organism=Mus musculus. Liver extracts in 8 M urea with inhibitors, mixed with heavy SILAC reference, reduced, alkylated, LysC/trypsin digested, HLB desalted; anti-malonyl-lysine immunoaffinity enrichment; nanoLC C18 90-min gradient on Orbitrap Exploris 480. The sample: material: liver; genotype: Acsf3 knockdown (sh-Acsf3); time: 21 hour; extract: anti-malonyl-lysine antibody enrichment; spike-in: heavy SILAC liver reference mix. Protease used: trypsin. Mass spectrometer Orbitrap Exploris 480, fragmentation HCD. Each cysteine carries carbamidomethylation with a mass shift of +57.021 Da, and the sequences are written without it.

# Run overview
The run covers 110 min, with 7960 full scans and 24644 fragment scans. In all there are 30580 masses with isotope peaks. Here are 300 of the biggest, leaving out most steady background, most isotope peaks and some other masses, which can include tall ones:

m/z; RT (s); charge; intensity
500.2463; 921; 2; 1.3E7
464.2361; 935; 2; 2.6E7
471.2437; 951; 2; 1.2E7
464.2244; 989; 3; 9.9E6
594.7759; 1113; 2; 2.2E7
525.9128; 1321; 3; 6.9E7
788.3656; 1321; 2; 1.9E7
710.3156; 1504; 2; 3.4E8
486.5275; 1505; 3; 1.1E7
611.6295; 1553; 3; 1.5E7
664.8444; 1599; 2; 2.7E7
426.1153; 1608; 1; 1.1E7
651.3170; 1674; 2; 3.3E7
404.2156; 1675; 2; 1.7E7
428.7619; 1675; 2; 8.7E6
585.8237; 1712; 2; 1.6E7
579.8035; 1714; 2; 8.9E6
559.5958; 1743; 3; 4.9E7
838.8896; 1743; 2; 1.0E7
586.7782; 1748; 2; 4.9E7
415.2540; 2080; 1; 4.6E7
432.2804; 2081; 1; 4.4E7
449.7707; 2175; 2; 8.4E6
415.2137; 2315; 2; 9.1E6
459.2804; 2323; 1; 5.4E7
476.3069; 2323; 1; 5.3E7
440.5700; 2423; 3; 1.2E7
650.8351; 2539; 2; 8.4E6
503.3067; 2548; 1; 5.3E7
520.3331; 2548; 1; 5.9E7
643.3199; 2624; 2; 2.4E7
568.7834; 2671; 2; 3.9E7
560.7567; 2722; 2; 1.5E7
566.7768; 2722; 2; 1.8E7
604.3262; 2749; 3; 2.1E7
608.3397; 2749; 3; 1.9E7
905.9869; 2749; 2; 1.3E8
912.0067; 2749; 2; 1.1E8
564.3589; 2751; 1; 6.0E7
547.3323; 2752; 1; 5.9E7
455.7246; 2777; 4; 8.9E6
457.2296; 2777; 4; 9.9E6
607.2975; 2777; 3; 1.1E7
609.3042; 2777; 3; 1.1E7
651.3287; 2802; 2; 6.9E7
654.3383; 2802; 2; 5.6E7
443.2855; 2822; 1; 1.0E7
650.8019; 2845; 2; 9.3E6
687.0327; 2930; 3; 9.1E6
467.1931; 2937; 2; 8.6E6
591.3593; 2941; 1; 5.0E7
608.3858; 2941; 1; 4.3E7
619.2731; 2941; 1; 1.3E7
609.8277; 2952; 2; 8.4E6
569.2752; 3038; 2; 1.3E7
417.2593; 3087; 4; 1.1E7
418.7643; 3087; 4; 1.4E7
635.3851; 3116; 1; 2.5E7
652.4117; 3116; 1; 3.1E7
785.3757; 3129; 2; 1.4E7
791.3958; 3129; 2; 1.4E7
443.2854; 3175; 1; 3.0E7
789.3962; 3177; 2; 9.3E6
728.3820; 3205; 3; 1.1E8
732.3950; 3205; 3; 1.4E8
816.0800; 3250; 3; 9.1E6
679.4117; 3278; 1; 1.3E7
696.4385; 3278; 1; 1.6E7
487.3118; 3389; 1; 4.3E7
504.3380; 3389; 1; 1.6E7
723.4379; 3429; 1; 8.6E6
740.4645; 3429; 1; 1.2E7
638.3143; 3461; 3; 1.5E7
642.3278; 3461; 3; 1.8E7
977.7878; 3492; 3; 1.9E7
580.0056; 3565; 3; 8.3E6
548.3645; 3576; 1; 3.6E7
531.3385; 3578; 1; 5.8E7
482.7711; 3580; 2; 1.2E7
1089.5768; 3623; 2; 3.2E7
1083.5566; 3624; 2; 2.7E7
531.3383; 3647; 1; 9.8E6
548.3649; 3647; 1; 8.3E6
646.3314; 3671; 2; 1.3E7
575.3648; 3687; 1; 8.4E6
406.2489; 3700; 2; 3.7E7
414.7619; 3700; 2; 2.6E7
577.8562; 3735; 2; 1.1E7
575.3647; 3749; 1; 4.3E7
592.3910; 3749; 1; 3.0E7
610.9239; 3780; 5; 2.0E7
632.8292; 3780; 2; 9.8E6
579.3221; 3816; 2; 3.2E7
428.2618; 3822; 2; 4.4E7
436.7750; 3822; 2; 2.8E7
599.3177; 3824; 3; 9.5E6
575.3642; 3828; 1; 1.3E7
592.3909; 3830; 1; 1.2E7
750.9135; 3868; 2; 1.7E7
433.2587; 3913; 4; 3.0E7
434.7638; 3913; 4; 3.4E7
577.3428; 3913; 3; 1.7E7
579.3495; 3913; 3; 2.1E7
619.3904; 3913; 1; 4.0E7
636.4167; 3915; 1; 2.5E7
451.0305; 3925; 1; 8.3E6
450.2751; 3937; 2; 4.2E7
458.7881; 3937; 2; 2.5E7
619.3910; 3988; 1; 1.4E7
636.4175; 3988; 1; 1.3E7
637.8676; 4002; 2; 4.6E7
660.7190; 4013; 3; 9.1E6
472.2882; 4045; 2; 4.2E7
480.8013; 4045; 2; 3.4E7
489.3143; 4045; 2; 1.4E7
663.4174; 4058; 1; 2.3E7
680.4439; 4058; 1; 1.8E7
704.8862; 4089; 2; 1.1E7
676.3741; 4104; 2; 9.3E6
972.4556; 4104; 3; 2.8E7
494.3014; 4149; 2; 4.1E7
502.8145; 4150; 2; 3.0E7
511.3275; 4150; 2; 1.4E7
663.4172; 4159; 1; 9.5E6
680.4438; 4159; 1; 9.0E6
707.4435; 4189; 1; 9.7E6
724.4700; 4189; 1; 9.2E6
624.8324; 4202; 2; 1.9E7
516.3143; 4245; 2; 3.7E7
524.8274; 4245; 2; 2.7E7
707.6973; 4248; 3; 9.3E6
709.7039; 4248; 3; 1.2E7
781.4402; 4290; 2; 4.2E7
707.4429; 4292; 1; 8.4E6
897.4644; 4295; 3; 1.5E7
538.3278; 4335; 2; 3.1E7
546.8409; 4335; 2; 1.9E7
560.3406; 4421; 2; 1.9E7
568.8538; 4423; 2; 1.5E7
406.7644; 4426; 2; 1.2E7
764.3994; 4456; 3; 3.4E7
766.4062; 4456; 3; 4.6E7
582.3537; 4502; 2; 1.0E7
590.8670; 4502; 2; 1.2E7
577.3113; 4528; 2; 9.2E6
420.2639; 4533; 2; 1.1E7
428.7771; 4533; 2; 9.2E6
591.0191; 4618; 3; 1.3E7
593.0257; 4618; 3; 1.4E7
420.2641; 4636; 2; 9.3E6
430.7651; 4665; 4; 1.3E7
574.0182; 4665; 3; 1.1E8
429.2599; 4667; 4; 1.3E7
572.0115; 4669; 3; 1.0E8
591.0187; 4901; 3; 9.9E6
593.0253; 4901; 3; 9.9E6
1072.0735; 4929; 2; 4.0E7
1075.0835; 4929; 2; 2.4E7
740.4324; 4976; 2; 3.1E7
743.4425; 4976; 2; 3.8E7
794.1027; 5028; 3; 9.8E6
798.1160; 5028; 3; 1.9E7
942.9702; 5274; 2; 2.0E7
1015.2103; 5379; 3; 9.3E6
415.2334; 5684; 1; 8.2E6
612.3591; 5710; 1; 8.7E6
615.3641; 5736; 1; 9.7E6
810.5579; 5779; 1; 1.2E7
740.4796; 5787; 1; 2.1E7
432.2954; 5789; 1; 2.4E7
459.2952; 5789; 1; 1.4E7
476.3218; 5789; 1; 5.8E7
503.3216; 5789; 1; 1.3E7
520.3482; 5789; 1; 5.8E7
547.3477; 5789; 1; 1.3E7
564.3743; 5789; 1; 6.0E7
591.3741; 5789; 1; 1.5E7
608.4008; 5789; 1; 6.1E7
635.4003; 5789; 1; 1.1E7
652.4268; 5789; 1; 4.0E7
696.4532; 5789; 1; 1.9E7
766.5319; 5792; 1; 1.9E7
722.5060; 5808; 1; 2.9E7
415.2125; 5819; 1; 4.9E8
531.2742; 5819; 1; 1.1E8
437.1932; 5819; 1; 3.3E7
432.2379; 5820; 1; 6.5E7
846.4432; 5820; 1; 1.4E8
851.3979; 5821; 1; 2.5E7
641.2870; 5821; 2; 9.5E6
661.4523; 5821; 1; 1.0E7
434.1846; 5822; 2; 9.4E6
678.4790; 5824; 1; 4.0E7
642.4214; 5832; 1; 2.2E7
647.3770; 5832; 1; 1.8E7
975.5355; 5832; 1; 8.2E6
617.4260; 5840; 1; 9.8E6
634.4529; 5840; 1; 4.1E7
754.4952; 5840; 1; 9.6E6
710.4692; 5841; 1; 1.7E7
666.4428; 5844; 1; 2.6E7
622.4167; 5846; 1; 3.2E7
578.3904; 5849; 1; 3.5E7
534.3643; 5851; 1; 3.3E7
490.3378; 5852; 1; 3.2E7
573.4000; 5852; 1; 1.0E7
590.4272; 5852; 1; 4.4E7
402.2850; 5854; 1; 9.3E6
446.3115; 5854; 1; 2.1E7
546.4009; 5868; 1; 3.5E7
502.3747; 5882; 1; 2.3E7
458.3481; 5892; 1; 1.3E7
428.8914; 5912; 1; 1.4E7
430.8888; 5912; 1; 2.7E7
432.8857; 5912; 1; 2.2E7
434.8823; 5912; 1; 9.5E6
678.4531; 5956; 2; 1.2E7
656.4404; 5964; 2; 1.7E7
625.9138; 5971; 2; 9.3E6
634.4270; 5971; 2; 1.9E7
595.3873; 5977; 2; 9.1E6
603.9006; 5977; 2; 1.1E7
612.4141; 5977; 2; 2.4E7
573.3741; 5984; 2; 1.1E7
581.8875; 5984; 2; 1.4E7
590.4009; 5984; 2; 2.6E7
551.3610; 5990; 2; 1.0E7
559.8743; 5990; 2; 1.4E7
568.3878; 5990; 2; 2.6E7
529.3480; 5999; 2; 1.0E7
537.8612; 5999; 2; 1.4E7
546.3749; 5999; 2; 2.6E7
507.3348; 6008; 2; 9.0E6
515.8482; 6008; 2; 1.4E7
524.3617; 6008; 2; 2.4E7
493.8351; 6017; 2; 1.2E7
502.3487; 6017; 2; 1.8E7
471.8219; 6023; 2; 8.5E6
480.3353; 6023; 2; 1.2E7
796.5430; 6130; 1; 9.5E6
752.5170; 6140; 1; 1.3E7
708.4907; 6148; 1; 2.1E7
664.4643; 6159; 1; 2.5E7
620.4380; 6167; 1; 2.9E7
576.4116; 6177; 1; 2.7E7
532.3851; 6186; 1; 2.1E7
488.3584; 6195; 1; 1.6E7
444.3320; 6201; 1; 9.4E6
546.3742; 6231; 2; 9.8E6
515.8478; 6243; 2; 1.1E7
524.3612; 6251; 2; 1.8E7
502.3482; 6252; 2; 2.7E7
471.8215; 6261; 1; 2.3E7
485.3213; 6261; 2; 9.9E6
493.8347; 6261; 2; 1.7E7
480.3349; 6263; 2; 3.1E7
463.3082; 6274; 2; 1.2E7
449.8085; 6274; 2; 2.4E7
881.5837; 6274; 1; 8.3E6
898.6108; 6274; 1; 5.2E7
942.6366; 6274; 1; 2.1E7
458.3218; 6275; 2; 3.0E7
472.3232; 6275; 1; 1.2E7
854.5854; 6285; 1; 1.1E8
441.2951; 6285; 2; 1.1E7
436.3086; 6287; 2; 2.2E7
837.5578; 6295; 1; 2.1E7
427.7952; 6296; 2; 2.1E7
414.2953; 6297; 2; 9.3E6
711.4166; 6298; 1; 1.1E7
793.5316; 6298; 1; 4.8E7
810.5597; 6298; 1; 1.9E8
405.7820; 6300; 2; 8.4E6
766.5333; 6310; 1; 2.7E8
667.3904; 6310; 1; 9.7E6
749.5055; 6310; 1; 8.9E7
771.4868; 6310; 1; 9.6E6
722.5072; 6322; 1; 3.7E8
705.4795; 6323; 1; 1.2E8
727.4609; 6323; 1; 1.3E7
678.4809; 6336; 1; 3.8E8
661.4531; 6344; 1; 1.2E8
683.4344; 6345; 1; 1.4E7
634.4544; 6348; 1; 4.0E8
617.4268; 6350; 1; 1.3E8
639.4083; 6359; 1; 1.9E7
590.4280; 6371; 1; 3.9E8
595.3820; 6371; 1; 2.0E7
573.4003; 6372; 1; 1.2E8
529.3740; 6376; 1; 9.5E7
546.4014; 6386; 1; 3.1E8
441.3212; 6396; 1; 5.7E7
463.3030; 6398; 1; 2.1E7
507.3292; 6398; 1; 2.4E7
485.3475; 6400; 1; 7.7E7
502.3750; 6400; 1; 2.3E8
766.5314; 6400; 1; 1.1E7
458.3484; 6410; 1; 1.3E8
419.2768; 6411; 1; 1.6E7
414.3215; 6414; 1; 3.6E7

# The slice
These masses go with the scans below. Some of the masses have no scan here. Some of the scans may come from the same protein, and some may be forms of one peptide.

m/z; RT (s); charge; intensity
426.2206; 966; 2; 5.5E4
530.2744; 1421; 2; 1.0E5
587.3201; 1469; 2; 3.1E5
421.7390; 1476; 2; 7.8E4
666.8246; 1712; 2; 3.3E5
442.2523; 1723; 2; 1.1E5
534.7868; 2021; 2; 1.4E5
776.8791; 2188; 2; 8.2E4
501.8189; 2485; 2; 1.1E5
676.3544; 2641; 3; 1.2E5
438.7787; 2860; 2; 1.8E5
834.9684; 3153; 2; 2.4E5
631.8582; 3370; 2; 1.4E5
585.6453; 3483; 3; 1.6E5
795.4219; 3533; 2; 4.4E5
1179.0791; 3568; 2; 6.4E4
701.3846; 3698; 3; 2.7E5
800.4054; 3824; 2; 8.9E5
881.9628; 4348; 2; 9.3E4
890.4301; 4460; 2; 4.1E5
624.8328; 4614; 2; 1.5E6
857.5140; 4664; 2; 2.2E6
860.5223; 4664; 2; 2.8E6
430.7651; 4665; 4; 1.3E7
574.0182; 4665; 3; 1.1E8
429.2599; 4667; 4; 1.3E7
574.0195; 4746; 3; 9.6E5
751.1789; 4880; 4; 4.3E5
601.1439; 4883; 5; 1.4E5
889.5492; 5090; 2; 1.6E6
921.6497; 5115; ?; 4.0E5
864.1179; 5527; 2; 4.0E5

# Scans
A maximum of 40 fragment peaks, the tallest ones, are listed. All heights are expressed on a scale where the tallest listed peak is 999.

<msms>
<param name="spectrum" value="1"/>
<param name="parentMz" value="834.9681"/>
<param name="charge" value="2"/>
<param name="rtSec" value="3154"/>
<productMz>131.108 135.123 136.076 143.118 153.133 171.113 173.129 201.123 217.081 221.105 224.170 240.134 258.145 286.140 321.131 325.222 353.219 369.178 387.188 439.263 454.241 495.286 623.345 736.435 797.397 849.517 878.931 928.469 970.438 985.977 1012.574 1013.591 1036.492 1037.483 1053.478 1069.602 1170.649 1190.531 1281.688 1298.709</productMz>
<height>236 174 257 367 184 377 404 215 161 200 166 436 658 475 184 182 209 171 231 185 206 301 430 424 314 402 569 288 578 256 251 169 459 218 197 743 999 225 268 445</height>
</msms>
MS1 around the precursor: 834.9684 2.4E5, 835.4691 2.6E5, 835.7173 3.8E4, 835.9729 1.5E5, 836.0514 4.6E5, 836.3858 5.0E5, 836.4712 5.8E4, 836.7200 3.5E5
ID: AVSIQTGYLIQSTGPK(+6.02)
Reliability: 0.99
Source protein: START domain-containing protein 10 (Stard10, Q9JMD3)
Fragment annotation: 135.12: y1-H2O, 136.08: Y immonium, 143.12: a2, 153.13: y1, 171.11: b2, 173.13: internal-SI-CO, 201.12: internal-SI, 240.13: b3-H2O, 258.15: b3, 353.22: b4-H2O, 495.29: y5, 623.35: y6, 736.44: y7, 849.52: y8, 1012.57: y9, 1069.60: y10, 1170.65: y11, 1281.69: y12-NH3, 1298.71: y12

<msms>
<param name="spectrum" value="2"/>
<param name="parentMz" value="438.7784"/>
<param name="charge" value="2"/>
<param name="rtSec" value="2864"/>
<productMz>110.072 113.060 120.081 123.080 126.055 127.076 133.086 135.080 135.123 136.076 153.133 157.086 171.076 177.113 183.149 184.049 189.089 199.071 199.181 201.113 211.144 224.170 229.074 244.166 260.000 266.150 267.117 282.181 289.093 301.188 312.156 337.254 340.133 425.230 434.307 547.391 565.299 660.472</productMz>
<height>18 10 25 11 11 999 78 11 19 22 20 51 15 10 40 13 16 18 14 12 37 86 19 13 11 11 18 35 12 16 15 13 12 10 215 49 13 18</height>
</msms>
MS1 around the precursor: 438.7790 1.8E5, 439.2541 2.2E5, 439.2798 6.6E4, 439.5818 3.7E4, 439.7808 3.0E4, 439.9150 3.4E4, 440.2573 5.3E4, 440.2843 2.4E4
ID: ESLLPIAK(+6.02)
Reliability: 0.99
Source protein: UTP--glucose-1-phosphate uridylyltransferase (Ugp2, Q91ZJ5)
Fragment annotation: 135.12: y1-H2O, 153.13: y1, 189.09: a2, 199.07: b2-H2O, 224.17: y2, 282.18: internal-PIA, 312.16: b3-H2O, 337.25: y3, 434.31: y4, 547.39: y5, 660.47: y6

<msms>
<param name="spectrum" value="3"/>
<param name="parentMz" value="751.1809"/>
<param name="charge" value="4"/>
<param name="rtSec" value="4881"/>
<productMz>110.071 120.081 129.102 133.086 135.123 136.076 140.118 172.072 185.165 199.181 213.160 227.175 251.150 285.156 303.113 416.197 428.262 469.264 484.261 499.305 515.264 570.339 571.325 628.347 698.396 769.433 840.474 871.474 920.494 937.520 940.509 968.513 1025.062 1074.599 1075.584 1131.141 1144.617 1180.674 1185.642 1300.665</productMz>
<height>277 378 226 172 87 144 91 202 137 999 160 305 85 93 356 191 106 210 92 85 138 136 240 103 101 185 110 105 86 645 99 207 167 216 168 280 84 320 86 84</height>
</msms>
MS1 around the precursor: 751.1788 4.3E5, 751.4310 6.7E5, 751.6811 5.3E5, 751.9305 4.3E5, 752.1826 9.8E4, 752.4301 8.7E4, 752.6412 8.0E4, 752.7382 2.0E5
ID: LLGNMIVIVLGHHLGK(+6.02)DFTPAAQAAFQK(+6.02)
Reliability: 0.90
Source protein: Hemoglobin subunit beta-1 (Hbb-b1, P02088) (or a close relative)
Fragment annotation: 110.07: H immonium, 120.08: F immonium, 135.12: y1-H2O, 172.07: internal-GN, 185.17: internal-IV-CO, 199.18: a2, 213.16: internal-IV, 227.18: b2, 251.15: internal-HL, 285.16: internal-LGN, 303.11: internal-GNM, 416.20: internal-LGNM, 428.26: y3, 469.26: y9(2+), 499.31: y4, 570.34: y5, 698.40: y6, 769.43: y7, 840.47: y8, 871.47: y16(2+), 920.49: y9-NH3, 937.52: y9, 968.51: y18(2+), 1025.06: y19(2+), 1074.60: y20(2+), 1131.14: y21(2+), 1180.67: y22(2+), 1185.64: y11, 1300.67: y12

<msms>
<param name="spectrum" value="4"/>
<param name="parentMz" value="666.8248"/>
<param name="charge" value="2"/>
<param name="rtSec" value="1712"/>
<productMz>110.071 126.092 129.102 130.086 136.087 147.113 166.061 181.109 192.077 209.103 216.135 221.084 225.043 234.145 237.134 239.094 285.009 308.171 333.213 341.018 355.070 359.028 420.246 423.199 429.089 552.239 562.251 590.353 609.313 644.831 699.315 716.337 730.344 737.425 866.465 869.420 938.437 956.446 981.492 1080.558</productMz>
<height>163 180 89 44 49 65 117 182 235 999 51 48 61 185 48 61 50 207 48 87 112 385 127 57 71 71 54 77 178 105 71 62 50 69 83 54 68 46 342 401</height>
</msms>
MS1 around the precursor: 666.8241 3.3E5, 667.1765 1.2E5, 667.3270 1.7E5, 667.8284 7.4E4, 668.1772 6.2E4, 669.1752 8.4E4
ID: AHVDEFK(+86.00)SVSK
Reliability: 0.99
Source protein: UTP--glucose-1-phosphate uridylyltransferase (Ugp2, Q91ZJ5)
Fragment annotation: 110.07: H immonium, 129.10: y1-H2O, 130.09: y1-NH3, 147.11: y1, 181.11: a2, 209.10: b2, 216.14: y2-H2O, 234.15: y2, 237.13: internal-HV, 308.17: b3, 333.21: y3, 420.25: y4, 423.20: b4, 552.24: b5, 699.32: b6

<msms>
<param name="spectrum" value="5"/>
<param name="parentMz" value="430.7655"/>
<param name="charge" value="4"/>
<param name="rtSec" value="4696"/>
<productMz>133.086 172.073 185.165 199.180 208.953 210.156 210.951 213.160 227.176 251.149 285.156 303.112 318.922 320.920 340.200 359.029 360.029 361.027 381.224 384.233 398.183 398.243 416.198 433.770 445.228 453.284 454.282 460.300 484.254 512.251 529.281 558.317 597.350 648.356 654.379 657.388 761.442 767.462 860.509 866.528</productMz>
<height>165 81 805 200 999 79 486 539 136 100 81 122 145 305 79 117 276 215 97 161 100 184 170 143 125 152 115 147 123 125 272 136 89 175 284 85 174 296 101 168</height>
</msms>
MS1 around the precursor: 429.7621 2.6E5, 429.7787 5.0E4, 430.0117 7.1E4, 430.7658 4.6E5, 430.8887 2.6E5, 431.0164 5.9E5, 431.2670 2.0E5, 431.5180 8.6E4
Compared with scan 3, this peptide measures about 1281.66 Da lighter. Recurring here: scan 3's b2. Moved by the same mass, divided by the ion's charge: that scan's y19(2+) to 384.23 (y7(2+) here), y20(2+) to 433.77 (y8(2+) here).
ID: LLGNMIVIVLGHHLGK(+6.02)
Reliability: 0.99
Source protein: Hemoglobin subunit beta-1 (Hbb-b1, P02088) (or a close relative)
Fragment annotation: 199.18: a2, 210.16: y2, 227.18: b2, 285.16: internal-LGN, 303.11: internal-GNM, 384.23: y7(2+), 398.24: b4, 416.20: internal-LGNM, 433.77: y8(2+), 445.23: internal-LGHH, 460.30: y4, 512.25: b5-NH3, 529.28: b5, 597.35: y5, 654.38: y6, 767.46: y7, 866.53: y8

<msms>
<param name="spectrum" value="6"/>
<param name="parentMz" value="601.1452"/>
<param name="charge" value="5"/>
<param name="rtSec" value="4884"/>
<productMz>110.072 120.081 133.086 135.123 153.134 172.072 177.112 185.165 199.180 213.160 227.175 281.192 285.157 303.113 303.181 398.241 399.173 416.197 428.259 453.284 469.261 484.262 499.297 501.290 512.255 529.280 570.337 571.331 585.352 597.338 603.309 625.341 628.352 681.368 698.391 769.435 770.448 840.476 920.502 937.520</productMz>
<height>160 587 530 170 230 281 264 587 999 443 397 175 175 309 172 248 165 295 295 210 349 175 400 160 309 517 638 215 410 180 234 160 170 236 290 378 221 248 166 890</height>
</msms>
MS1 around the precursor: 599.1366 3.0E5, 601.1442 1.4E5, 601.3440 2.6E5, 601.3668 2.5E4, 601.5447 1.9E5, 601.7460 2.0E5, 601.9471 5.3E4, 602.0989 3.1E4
Same neutral mass as scan 3, in a different charge state and at about the same time. Shared peaks include that scan's y3, y4, y5, y6, y7, y8, y9 and y9(2+).
ID: LLGNMIVIVLGHHLGK(+6.02)DFTPAAQAAFQK(+6.02)
Reliability: 0.90
Source protein: Hemoglobin subunit beta-1 (Hbb-b1, P02088) (or a close relative)
Fragment annotation: 110.07: H immonium, 120.08: F immonium, 135.12: y1-H2O, 153.13: y1, 172.07: internal-GN, 185.17: internal-IV-CO, 199.18: a2, 213.16: internal-IV, 227.18: b2, 281.19: y2, 285.16: internal-LGN, 303.11: internal-GNM, 398.24: b4, 416.20: internal-LGNM, 428.26: y3, 469.26: y9(2+), 499.30: y4, 512.26: b5-NH3, 529.28: b5, 570.34: y5, 625.34: b6-NH3, 681.37: y6-NH3, 698.39: y6, 769.44: y7, 840.48: y8, 920.50: y9-NH3, 937.52: y9

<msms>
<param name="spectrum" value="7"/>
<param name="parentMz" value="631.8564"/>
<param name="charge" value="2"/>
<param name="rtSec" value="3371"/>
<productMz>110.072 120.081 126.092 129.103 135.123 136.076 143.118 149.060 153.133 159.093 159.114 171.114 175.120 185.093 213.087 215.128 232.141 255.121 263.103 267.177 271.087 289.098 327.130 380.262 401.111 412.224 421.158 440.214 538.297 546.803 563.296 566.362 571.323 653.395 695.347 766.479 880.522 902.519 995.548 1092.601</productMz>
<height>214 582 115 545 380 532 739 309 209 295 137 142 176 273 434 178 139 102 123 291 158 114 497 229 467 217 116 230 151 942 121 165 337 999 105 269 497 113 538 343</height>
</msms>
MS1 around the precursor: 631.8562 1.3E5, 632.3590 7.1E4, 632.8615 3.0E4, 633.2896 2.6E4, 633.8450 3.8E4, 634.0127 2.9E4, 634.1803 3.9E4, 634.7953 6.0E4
ID: GLPDNISSVLNK(+6.02)
Reliability: 0.99
Source protein: UTP--glucose-1-phosphate uridylyltransferase (Ugp2, Q91ZJ5)
Fragment annotation: 135.12: y1-H2O, 143.12: a2, 153.13: y1, 171.11: b2, 185.09: internal-PD-CO, 213.09: internal-PD, 267.18: y2, 327.13: internal-PDN, 380.26: y3, 440.21: internal-LPDN, 538.30: y10-NH3(2+), 546.80: y10(2+), 566.36: y5, 653.40: y6, 766.48: y7, 880.52: y8, 995.55: y9, 1092.60: y10

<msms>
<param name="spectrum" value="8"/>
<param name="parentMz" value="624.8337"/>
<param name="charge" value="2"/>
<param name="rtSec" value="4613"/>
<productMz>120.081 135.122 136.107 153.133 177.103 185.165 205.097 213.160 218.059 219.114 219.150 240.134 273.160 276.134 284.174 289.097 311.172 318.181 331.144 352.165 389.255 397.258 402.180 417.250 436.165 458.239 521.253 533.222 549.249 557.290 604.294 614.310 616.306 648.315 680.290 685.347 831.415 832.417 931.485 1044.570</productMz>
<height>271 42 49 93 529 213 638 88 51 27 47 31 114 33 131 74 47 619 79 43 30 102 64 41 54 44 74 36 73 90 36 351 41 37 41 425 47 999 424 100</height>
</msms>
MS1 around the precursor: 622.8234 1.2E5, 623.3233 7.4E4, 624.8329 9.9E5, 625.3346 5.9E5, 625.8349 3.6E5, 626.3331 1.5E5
ID: GFLVFAGCLMK(+6.02)
Reliability: 0.99
Source protein: D-beta-hydroxybutyrate dehydrogenase, mitochondrial (Bdh1, Q80XN0)
Fragment annotation: 120.08: F immonium, 135.12: y1-H2O, 136.11: y1-NH3, 153.13: y1, 177.10: a2, 185.17: internal-LV-CO, 205.10: b2, 213.16: internal-LV, 218.06: internal-GC, 219.11: internal-FA, 276.13: internal-FAG, 284.17: y2, 289.10: internal-AGC, 318.18: b3, 331.14: internal-GCL, 389.26: a4, 397.26: y3, 402.18: internal-AGCL, 417.25: b4, 436.17: internal-FAGC, 557.29: y4, 614.31: y5, 685.35: y6, 832.42: y7, 931.49: y8, 1044.57: y9

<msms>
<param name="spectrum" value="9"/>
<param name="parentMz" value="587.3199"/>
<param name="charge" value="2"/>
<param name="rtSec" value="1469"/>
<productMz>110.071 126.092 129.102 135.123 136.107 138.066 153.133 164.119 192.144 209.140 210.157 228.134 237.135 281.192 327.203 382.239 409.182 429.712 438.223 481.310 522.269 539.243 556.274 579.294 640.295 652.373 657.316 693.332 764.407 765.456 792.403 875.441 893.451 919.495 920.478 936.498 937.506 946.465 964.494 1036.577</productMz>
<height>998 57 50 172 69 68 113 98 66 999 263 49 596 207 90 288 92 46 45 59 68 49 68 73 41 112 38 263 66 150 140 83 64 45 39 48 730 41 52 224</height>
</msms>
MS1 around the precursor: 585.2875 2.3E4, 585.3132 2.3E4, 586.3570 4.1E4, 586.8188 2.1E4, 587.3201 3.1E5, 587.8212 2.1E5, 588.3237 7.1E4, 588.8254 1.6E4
ID: unknown

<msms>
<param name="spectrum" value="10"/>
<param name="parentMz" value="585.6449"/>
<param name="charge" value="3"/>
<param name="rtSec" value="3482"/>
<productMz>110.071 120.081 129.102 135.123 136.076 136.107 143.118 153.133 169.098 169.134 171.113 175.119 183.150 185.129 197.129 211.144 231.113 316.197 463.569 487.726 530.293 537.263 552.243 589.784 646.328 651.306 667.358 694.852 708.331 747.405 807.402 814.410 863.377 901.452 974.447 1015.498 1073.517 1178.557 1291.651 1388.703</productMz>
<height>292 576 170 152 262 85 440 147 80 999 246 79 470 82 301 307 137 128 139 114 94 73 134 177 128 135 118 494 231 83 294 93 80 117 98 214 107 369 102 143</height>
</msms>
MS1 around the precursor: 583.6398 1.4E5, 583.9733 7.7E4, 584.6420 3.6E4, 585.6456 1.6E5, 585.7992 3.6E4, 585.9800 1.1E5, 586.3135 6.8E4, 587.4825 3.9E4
ID: VAPVPLYNSFHDVYK(+6.02)
Reliability: 0.99
Source protein: Kynureninase (Kynu, Q9CXF0)
Fragment annotation: 110.07: H immonium, 120.08: F immonium, 135.12: y1-H2O, 136.08: Y immonium, 136.11: y1-NH3, 143.12: a2, 153.13: y1, 169.10: internal-AP, 169.13: internal-PV-CO, 171.11: b2, 183.15: internal-PL-CO, 197.13: internal-PV, 211.14: internal-PL, 316.20: y2, 530.29: y4, 589.78: y9(2+), 646.33: y10(2+), 667.36: y5, 694.85: y11(2+), 814.41: y6, 901.45: y7, 1015.50: y8, 1178.56: y9, 1291.65: y10, 1388.70: y11

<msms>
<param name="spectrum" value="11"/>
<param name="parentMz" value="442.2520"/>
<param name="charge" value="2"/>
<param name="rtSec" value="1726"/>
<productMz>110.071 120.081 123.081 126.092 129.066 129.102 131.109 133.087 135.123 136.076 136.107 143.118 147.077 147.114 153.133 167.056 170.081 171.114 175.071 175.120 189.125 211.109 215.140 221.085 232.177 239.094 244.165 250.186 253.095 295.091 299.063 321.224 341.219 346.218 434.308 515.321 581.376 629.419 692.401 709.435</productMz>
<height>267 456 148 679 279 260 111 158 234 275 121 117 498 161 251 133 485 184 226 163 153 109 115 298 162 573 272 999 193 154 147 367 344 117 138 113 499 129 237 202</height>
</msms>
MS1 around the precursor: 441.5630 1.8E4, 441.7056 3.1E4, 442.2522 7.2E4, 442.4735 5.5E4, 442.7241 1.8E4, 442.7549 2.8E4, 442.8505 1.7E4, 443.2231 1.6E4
ID: SSQFLAPK(+6.02)
Reliability: 0.99
Source protein: START domain-containing protein 10 (Stard10, Q9JMD3)
Fragment annotation: 120.08: F immonium, 135.12: y1-H2O, 136.11: y1-NH3, 147.08: a2, 153.13: y1, 175.07: b2, 232.18: y2-H2O, 250.19: y2, 321.22: y3, 434.31: y4, 581.38: y5, 692.40: y6-NH3, 709.44: y6

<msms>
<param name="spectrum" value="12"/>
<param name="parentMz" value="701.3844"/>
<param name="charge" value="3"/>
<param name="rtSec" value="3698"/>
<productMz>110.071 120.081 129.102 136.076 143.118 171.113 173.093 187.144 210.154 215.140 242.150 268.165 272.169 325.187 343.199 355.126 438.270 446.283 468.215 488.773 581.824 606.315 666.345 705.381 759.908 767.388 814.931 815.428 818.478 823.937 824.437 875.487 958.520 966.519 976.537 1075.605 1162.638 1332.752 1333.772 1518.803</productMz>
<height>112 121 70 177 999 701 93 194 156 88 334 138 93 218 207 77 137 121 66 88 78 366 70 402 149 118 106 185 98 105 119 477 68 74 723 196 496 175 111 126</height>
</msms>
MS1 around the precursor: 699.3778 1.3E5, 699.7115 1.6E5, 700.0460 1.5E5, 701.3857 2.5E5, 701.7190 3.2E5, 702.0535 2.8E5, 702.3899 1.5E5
ID: AVATLQGEGLSVTGIVCHVGK(+6.02)
Reliability: 0.99
Source protein: Dehydrogenase/reductase SDR family member 4 (Dhrs4, Q99LB2)
Fragment annotation: 110.07: H immonium, 143.12: a2, 171.11: b2, 173.09: internal-AT, 187.14: internal-TL-CO, 210.15: y2, 215.14: internal-TL, 242.15: b3, 325.19: b4-H2O, 343.20: b4, 438.27: b5-H2O, 446.28: y4, 488.77: y9(2+), 581.82: y11(2+), 606.32: y5, 705.38: y6, 759.91: y15(2+), 814.93: y16-H2O(2+), 815.43: y16-NH3(2+), 823.94: y16(2+), 824.44: y16(2+) isotope, 875.49: y8, 958.52: y9-H2O, 966.52: y19(2+), 976.54: y9, 1075.61: y10, 1162.64: y11, 1332.75: y13, 1518.80: y15

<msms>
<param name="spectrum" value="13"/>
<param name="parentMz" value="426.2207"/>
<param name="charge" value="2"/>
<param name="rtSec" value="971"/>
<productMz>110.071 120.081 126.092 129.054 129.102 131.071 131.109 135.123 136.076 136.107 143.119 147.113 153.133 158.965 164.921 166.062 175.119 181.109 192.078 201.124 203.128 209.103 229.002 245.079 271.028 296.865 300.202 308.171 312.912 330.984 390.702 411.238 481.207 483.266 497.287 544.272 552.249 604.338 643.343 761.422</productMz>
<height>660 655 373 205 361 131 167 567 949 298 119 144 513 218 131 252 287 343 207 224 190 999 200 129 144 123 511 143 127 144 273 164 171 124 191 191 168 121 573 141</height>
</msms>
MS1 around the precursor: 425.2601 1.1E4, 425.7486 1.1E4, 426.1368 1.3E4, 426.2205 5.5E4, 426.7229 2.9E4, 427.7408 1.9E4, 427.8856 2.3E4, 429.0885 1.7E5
Against scan 4, this peptide measures about 481.21 Da lighter. Shared peaks include scan 4's b2, b3 and b5.
ID: AHVDEFK(+6.02)
Reliability: 0.99
Source protein: UTP--glucose-1-phosphate uridylyltransferase (Ugp2, Q91ZJ5)
Fragment annotation: 110.07: H immonium, 120.08: F immonium, 135.12: y1-H2O, 136.11: y1-NH3, 153.13: y1, 181.11: a2, 209.10: b2, 245.08: internal-DE, 300.20: y2, 308.17: b3, 390.70: y6(2+), 411.24: y3-H2O, 481.21: internal-HVDE, 544.27: y4, 552.25: b5, 643.34: y5

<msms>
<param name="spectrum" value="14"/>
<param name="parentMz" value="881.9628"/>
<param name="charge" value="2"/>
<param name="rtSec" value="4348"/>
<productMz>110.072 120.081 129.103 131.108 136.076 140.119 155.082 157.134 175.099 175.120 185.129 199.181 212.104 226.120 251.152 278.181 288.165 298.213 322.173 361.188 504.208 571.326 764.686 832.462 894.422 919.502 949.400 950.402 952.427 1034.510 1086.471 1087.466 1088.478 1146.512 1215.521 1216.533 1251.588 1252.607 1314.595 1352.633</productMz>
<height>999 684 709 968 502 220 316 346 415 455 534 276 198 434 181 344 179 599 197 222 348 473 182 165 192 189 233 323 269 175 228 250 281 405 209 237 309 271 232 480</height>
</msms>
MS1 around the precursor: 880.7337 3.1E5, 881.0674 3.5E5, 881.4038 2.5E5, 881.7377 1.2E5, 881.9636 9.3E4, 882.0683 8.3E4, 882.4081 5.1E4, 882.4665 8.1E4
ID: AILITGCDSGFGFSLAK(+6.02)
Reliability: 0.90
Source protein: D-beta-hydroxybutyrate dehydrogenase, mitochondrial (Bdh1, Q80XN0)
Fragment annotation: 120.08: F immonium, 157.13: a2, 185.13: b2, 298.21: b3, 832.46: y8, 919.50: y9, 1034.51: y10, 1251.59: y12, 1352.63: y13

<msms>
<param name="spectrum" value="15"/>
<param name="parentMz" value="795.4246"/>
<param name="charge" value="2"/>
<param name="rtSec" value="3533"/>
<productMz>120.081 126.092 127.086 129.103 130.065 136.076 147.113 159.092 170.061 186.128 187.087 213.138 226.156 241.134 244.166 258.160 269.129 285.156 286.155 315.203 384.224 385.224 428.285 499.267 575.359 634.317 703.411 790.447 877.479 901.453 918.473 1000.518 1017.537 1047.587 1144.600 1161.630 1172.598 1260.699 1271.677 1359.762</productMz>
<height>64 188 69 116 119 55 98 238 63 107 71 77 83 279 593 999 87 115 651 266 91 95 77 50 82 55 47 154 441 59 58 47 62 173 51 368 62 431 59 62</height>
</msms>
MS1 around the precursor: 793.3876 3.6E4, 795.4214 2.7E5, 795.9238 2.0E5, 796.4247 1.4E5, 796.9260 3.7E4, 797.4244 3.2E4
ID: WVVNK(+86.00)SSQFLAPK
Reliability: 0.90
Source protein: START domain-containing protein 10 (Stard10, Q9JMD3)
Fragment annotation: 120.08: F immonium, 129.10: y1-H2O, 147.11: y1, 159.09: W immonium, 226.16: y2-H2O, 244.17: y2, 258.16: a2, 286.16: b2, 315.20: y3, 385.22: b3, 428.29: y4, 499.27: b4, 575.36: y5, 703.41: y6, 790.45: y7, 877.48: y8

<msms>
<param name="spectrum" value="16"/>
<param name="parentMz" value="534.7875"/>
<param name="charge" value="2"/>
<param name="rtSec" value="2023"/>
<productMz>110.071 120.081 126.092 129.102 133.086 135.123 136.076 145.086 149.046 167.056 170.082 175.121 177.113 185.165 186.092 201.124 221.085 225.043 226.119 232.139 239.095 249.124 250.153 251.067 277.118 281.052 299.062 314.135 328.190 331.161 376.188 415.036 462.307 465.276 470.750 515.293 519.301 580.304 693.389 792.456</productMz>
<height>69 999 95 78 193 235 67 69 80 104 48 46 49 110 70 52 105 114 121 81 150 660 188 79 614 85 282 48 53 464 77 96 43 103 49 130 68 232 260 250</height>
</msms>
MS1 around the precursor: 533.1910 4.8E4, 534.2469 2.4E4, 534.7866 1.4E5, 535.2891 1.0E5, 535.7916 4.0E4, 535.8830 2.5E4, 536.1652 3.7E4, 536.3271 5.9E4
ID: FEVIDK(+6.02)PQS
Reliability: 0.99
Source protein: ATP synthase peripheral stalk subunit F6, mitochondrial (Atp5pf, P97450)
Fragment annotation: 120.08: F immonium, 226.12: internal-PQ, 249.12: a2, 277.12: b2, 314.14: y3-NH3, 328.19: internal-VID, 331.16: y3, 376.19: b3, 465.28: y4, 580.30: y5, 693.39: y6, 792.46: y7

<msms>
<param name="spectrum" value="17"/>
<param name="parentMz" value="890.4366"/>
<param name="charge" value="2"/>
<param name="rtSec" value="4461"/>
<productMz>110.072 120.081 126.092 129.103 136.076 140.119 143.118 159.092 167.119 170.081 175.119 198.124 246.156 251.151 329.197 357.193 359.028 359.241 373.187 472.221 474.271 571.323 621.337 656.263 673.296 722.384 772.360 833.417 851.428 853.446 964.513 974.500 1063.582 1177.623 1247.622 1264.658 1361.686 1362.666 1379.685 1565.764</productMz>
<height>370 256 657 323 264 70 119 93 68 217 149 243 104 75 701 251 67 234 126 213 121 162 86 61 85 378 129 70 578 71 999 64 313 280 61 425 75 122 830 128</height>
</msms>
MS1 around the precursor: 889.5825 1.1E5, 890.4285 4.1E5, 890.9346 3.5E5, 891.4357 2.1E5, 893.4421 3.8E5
ID: K(+86.00)WDSNVIETFDIAR
Reliability: 0.90
Source protein: START domain-containing protein 10 (Stard10, Q9JMD3)
Fragment annotation: 120.08: F immonium, 159.09: W immonium, 175.12: y1, 246.16: y2, 359.24: y3, 373.19: a2, 474.27: y4, 621.34: y5, 722.38: y6, 833.42: y7-H2O, 851.43: y7, 964.51: y8, 1063.58: y9, 1177.62: y10, 1247.62: y11-NH3, 1264.66: y11, 1361.69: y12-H2O, 1362.67: y12-NH3, 1379.69: y12, 1565.76: y13

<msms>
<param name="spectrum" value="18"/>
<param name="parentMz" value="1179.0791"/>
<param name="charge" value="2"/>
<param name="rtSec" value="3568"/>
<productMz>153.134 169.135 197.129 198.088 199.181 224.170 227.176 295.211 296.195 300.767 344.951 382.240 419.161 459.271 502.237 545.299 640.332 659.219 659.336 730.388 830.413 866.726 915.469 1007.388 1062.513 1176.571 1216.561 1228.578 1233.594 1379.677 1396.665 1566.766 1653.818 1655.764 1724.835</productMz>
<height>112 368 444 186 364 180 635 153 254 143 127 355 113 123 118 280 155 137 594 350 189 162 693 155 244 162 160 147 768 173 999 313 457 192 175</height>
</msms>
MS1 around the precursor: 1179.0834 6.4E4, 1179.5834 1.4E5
ID: ILMTSSASGIYGNFGQANYSAAK(+6.02)
Reliability: 0.99
Source protein: Peroxisomal multifunctional enzyme type 2 (Hsd17b4, P51660)
Fragment annotation: 153.13: y1, 199.18: a2, 224.17: y2, 227.18: b2, 295.21: y3, 382.24: y4, 459.27: b4, 545.30: y5, 659.34: y6, 730.39: y7, 830.41: b9-H2O, 915.47: y9, 1062.51: y10, 1176.57: y11, 1216.56: y12-NH3, 1233.59: y12, 1396.67: y13, 1566.77: y15, 1653.82: y16, 1724.84: y17

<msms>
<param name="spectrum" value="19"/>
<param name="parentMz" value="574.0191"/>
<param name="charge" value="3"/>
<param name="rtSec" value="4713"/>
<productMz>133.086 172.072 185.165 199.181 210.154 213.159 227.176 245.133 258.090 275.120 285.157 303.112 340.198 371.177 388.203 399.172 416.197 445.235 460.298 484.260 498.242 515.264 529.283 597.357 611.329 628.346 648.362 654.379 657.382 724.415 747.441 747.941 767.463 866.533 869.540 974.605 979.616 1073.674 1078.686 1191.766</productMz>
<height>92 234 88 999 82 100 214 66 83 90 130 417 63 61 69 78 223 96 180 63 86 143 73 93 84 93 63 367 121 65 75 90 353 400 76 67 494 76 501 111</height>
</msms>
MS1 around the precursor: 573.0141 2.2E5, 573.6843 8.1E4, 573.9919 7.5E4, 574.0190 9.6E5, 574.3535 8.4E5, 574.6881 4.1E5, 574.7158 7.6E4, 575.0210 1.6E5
The same neutral mass as scan 5, at another charge and at about the same time. Shared peaks include that scan's b2, b5, y2, y4, y5, y6, y7 and y8.
ID: LLGNMIVIVLGHHLGK(+6.02)
Reliability: 0.99
Source protein: Hemoglobin subunit beta-1 (Hbb-b1, P02088) (or a close relative)
Fragment annotation: 172.07: internal-GN, 185.17: internal-IV-CO, 199.18: a2, 210.15: y2, 213.16: internal-IV, 227.18: b2, 245.13: internal-MI, 285.16: internal-LGN, 303.11: internal-GNM, 416.20: internal-LGNM, 460.30: y4, 529.28: b5, 597.36: y5, 654.38: y6, 747.44: y14(2+), 747.94: y14(2+) isotope, 767.46: y7, 866.53: y8, 979.62: y9, 1078.69: y10, 1191.77: y11

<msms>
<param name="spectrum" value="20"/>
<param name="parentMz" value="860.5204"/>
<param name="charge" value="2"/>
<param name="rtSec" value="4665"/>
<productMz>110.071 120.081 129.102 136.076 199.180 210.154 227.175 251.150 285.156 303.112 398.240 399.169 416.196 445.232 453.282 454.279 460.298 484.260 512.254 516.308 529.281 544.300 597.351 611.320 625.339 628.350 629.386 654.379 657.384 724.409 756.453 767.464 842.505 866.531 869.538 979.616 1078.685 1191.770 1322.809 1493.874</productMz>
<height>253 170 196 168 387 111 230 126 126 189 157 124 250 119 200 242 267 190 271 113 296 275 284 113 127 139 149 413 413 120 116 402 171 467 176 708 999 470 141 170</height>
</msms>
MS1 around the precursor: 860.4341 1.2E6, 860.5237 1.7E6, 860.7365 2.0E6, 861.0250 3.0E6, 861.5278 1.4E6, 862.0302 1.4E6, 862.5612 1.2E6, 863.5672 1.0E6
The same neutral mass as scan 5, in a different charge state. Shared peaks include that scan's b4, b5, y2, y4, y5, y6, y7 and y8.
ID: LLGNMIVIVLGHHLGK(+6.02)
Reliability: 0.99
Source protein: Hemoglobin subunit beta-1 (Hbb-b1, P02088) (or a close relative)
Fragment annotation: 110.07: H immonium, 199.18: a2, 210.15: y2, 227.18: b2, 251.15: internal-HL, 285.16: internal-LGN, 303.11: internal-GNM, 398.24: b4, 416.20: internal-LGNM, 445.23: internal-LGHH, 460.30: y4, 512.25: b5-NH3, 529.28: b5, 597.35: y5, 625.34: b6-NH3, 654.38: y6, 724.41: b7-NH3, 767.46: y7, 866.53: y8, 979.62: y9, 1078.69: y10, 1191.77: y11, 1322.81: y12, 1493.87: y14

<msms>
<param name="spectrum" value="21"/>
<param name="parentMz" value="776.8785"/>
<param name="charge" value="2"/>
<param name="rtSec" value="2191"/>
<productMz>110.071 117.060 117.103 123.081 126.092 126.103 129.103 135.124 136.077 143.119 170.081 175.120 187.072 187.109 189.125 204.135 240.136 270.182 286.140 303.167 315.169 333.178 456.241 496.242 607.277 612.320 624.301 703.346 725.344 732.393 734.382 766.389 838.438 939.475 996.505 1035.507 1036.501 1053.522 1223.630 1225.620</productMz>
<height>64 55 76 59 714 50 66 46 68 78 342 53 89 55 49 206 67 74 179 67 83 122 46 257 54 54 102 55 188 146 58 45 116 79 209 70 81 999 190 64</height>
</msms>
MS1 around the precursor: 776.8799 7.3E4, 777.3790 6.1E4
ID: ADVK(+86.00)GGTLTQYEGK
Reliability: 0.99
Source protein: UTP--glucose-1-phosphate uridylyltransferase (Ugp2, Q91ZJ5)
Fragment annotation: 129.10: y1-H2O, 136.08: Y immonium, 187.07: b2, 187.11: y2-NH3, 204.14: y2, 286.14: b3, 315.17: y3-H2O, 333.18: y3, 496.24: y4, 607.28: y5-NH3, 624.30: y5, 725.34: y6, 838.44: y7, 939.48: y8, 996.51: y9, 1035.51: y10-H2O, 1036.50: y10-NH3, 1053.52: y10

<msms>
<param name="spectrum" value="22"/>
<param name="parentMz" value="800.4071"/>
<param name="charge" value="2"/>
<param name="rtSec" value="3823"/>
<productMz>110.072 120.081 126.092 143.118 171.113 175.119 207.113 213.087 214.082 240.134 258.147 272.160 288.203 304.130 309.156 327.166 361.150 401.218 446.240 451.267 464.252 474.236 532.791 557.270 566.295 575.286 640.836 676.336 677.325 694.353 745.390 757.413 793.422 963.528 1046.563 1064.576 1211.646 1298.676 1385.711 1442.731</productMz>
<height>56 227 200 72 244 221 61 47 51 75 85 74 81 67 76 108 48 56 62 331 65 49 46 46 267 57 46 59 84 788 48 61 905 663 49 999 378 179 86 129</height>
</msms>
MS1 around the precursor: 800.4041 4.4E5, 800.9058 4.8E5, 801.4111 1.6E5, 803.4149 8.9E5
ID: LGSSFTK(+86.00)VQDYLR
Reliability: 0.99
Source protein: UTP--glucose-1-phosphate uridylyltransferase (Ugp2, Q91ZJ5)
Fragment annotation: 120.08: F immonium, 143.12: a2, 171.11: b2, 175.12: y1, 240.13: b3-H2O, 258.15: b3, 288.20: y2, 327.17: b4-H2O, 451.27: y3, 474.24: b5-H2O, 566.30: y4, 676.34: y5-H2O, 677.33: y5-NH3, 694.35: y5, 793.42: y6

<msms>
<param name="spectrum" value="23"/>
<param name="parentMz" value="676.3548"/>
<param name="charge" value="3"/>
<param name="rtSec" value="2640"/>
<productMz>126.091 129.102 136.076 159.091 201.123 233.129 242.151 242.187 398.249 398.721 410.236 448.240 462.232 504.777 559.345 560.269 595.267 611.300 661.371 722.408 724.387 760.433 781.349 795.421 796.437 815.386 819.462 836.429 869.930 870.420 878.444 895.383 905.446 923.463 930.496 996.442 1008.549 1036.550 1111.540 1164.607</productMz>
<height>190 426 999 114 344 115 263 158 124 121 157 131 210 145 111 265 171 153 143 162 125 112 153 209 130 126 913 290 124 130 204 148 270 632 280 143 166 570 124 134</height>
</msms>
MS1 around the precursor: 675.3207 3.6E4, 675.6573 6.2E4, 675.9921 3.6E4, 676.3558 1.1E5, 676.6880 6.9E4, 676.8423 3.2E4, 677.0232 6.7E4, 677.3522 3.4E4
ID: IQRPPEDSIQPYEK(+86.00)IK
Reliability: 0.70
Source protein: UTP--glucose-1-phosphate uridylyltransferase (Ugp2, Q91ZJ5), if the peptide is right
Fragment annotation: 129.10: y1-H2O, 136.08: Y immonium, 242.15: b2, 242.19: y2-H2O, 398.25: b3, 462.23: b8(2+), 836.43: b7, 905.45: b8-H2O, 923.46: b8, 1008.55: a9, 1036.55: b9, 1164.61: b10

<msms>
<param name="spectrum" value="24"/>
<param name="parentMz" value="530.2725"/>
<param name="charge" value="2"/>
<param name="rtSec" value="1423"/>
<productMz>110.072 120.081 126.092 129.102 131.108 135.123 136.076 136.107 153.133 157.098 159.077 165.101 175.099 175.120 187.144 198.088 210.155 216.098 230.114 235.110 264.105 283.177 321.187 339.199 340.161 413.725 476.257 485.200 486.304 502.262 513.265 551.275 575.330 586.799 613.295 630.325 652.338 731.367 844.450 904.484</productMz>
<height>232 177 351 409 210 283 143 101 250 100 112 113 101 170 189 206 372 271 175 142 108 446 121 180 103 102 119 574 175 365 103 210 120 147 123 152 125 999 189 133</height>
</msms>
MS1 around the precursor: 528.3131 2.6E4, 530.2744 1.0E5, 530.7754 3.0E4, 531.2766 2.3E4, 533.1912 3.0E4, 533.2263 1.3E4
ID: GGTLTQYEGK(+6.02)
Reliability: 0.99
Source protein: UTP--glucose-1-phosphate uridylyltransferase (Ugp2, Q91ZJ5)
Fragment annotation: 135.12: y1-H2O, 136.08: Y immonium, 136.11: y1-NH3, 153.13: y1, 159.08: internal-GT, 198.09: b3-H2O, 210.16: y2, 216.10: b3, 230.11: internal-TQ, 321.19: y3-H2O, 339.20: y3, 413.73: y7-H2O(2+), 502.26: y4, 613.30: y5-NH3, 630.33: y5, 731.37: y6, 844.45: y7

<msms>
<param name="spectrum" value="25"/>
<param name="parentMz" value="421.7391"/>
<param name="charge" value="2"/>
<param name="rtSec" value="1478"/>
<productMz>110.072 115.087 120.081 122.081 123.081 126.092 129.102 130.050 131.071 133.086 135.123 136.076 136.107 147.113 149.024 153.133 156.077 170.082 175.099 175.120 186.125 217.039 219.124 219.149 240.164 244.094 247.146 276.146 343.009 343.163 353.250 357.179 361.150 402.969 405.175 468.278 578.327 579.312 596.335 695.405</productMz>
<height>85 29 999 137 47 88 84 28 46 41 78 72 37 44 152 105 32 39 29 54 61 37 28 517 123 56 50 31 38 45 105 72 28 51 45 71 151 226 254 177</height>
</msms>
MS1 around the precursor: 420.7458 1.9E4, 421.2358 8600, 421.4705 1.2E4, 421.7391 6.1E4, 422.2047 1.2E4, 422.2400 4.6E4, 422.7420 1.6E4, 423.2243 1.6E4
ID: FVQDLSK(+6.02)
Reliability: 0.99
Source protein: UTP--glucose-1-phosphate uridylyltransferase (Ugp2, Q91ZJ5)
Fragment annotation: 120.08: F immonium, 135.12: y1-H2O, 136.11: y1-NH3, 153.13: y1, 219.15: a2, 240.16: y2, 244.09: internal-QD, 247.15: b2, 343.16: internal-VQD, 353.25: y3, 357.18: internal-QDL, 468.28: y4, 578.33: y5-H2O, 579.31: y5-NH3, 596.34: y5, 695.41: y6

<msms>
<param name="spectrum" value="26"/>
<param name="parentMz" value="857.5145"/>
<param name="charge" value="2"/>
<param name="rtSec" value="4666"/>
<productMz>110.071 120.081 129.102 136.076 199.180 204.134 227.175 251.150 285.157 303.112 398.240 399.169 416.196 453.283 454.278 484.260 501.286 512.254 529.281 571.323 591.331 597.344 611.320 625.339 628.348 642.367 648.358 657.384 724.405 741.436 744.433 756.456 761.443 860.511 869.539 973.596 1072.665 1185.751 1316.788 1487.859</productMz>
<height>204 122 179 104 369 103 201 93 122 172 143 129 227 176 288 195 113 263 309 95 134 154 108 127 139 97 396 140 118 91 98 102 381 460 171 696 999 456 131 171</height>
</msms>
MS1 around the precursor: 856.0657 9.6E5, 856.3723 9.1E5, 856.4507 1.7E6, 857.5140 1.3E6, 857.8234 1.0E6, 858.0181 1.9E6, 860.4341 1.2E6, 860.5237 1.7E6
Compared with scan 20, this peptide measures about 6.01 Da lighter. Shared peaks include that scan's b2, b4 and b5. Moved by the same mass: scan 20's y4 to 454.28, y6 to 648.36, y7 to 761.44, y8 to 860.51, y9 to 973.60.
ID: LLGNMIVIVLGHHLGK
Reliability: 0.99
Source protein: Hemoglobin subunit beta-1 (Hbb-b1, P02088) (or a close relative)
Fragment annotation: 110.07: H immonium, 129.10: y1-H2O, 199.18: a2, 204.13: y2, 227.18: b2, 251.15: internal-HL, 285.16: internal-LGN, 303.11: internal-GNM, 398.24: b4, 416.20: internal-LGNM, 454.28: y4, 501.29: a5, 512.25: b5-NH3, 529.28: b5, 625.34: b6-NH3, 642.37: b6, 648.36: y6, 724.41: b7-NH3, 741.44: b7, 744.43: y14(2+), 761.44: y7, 860.51: y8, 973.60: y9, 1072.67: y10, 1185.75: y11, 1316.79: y12, 1487.86: y14

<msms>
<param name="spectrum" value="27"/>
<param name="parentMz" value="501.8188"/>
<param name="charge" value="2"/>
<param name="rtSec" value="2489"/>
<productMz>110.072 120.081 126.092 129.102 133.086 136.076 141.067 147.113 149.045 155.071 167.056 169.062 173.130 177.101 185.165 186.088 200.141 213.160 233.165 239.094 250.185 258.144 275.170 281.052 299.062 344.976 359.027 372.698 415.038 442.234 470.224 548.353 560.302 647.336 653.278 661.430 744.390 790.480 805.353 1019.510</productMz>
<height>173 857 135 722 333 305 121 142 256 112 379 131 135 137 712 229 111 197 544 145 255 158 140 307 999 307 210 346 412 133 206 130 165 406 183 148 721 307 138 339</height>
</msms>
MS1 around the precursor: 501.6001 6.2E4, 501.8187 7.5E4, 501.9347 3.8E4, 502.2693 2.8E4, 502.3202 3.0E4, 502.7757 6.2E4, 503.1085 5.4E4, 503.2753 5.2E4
ID: LVEIAQVPK(+6.02)
Reliability: 0.60
Source protein: UTP--glucose-1-phosphate uridylyltransferase (Ugp2, Q91ZJ5), if the peptide is right
Fragment annotation: 185.17: a2, 213.16: b2, 250.19: y2, 548.35: y5, 661.43: y6, 790.48: y7

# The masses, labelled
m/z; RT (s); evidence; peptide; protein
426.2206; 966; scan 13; AHVDEFK(+6.02); Ugp2
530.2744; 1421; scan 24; GGTLTQYEGK(+6.02); Ugp2
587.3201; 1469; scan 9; unassigned; -
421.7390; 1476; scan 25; FVQDLSK(+6.02); Ugp2
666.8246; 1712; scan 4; AHVDEFK(+86.00)SVSK; Ugp2
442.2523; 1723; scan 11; SSQFLAPK(+6.02); Stard10
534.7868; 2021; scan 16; FEVIDK(+6.02)PQS; Atp5pf
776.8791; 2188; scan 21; ADVK(+86.00)GGTLTQYEGK; Ugp2
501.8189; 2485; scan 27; LVEIAQVPK(+6.02) (uncertain); Ugp2, if the peptide is right
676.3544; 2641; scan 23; IQRPPEDSIQPYEK(+86.00)IK (uncertain); Ugp2, if the peptide is right
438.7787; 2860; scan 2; ESLLPIAK(+6.02); Ugp2
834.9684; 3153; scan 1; AVSIQTGYLIQSTGPK(+6.02); Stard10
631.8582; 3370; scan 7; GLPDNISSVLNK(+6.02); Ugp2
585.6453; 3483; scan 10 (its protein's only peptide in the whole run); VAPVPLYNSFHDVYK(+6.02); Kynu (rests on one peptide)
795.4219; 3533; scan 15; WVVNK(+86.00)SSQFLAPK; Stard10
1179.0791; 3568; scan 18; ILMTSSASGIYGNFGQANYSAAK(+6.02); Hsd17b4
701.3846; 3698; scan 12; AVATLQGEGLSVTGIVCHVGK(+6.02); Dhrs4
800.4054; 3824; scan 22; LGSSFTK(+86.00)VQDYLR; Ugp2
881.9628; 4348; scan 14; AILITGCDSGFGFSLAK(+6.02); Bdh1
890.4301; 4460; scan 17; K(+86.00)WDSNVIETFDIAR; Stard10
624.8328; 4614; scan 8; GFLVFAGCLMK(+6.02); Bdh1
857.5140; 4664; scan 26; LLGNMIVIVLGHHLGK; Hbb-b1 (or a close relative)
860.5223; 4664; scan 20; LLGNMIVIVLGHHLGK(+6.02); Hbb-b1 (or a close relative)
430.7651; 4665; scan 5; LLGNMIVIVLGHHLGK(+6.02); Hbb-b1 (or a close relative)
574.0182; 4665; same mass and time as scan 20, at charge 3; LLGNMIVIVLGHHLGK(+6.02); Hbb-b1 (or a close relative)
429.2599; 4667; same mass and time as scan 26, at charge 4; LLGNMIVIVLGHHLGK; Hbb-b1 (or a close relative)
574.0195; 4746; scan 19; LLGNMIVIVLGHHLGK(+6.02); Hbb-b1 (or a close relative)
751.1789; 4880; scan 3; LLGNMIVIVLGHHLGK(+6.02)DFTPAAQAAFQK(+6.02); Hbb-b1 (or a close relative)
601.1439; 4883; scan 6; LLGNMIVIVLGHHLGK(+6.02)DFTPAAQAAFQK(+6.02); Hbb-b1 (or a close relative)
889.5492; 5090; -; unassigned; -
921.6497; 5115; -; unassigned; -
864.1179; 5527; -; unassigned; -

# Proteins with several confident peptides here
- Scans 1, 11, 15 and 17: 4 peptides of START domain-containing protein 10 (Stard10, Q9JMD3). These scans cover residues 94-107, 164-179 and 198-210 of its 291 residues.
- Scans 2, 4, 7, 13, 21, 22, 24 and 25: 8 peptides of UTP--glucose-1-phosphate uridylyltransferase (Ugp2, Q91ZJ5). These scans cover residues 4-10, 96-107, 199-206, 288-301, 313-323 and 432-444 of its 508 residues. Scans 23 and 27 may belong here too.
- Scans 3, 5, 6, 19, 20 and 26: 2 peptides of Hemoglobin subunit beta-1 (Hbb-b1, P02088). These scans cover residues 106-133 of its 147 residues.
- Scans 8 and 14: 2 peptides of D-beta-hydroxybutyrate dehydrogenase, mitochondrial (Bdh1, Q80XN0). These scans cover residues 57-73 and 79-89 of its 343 residues.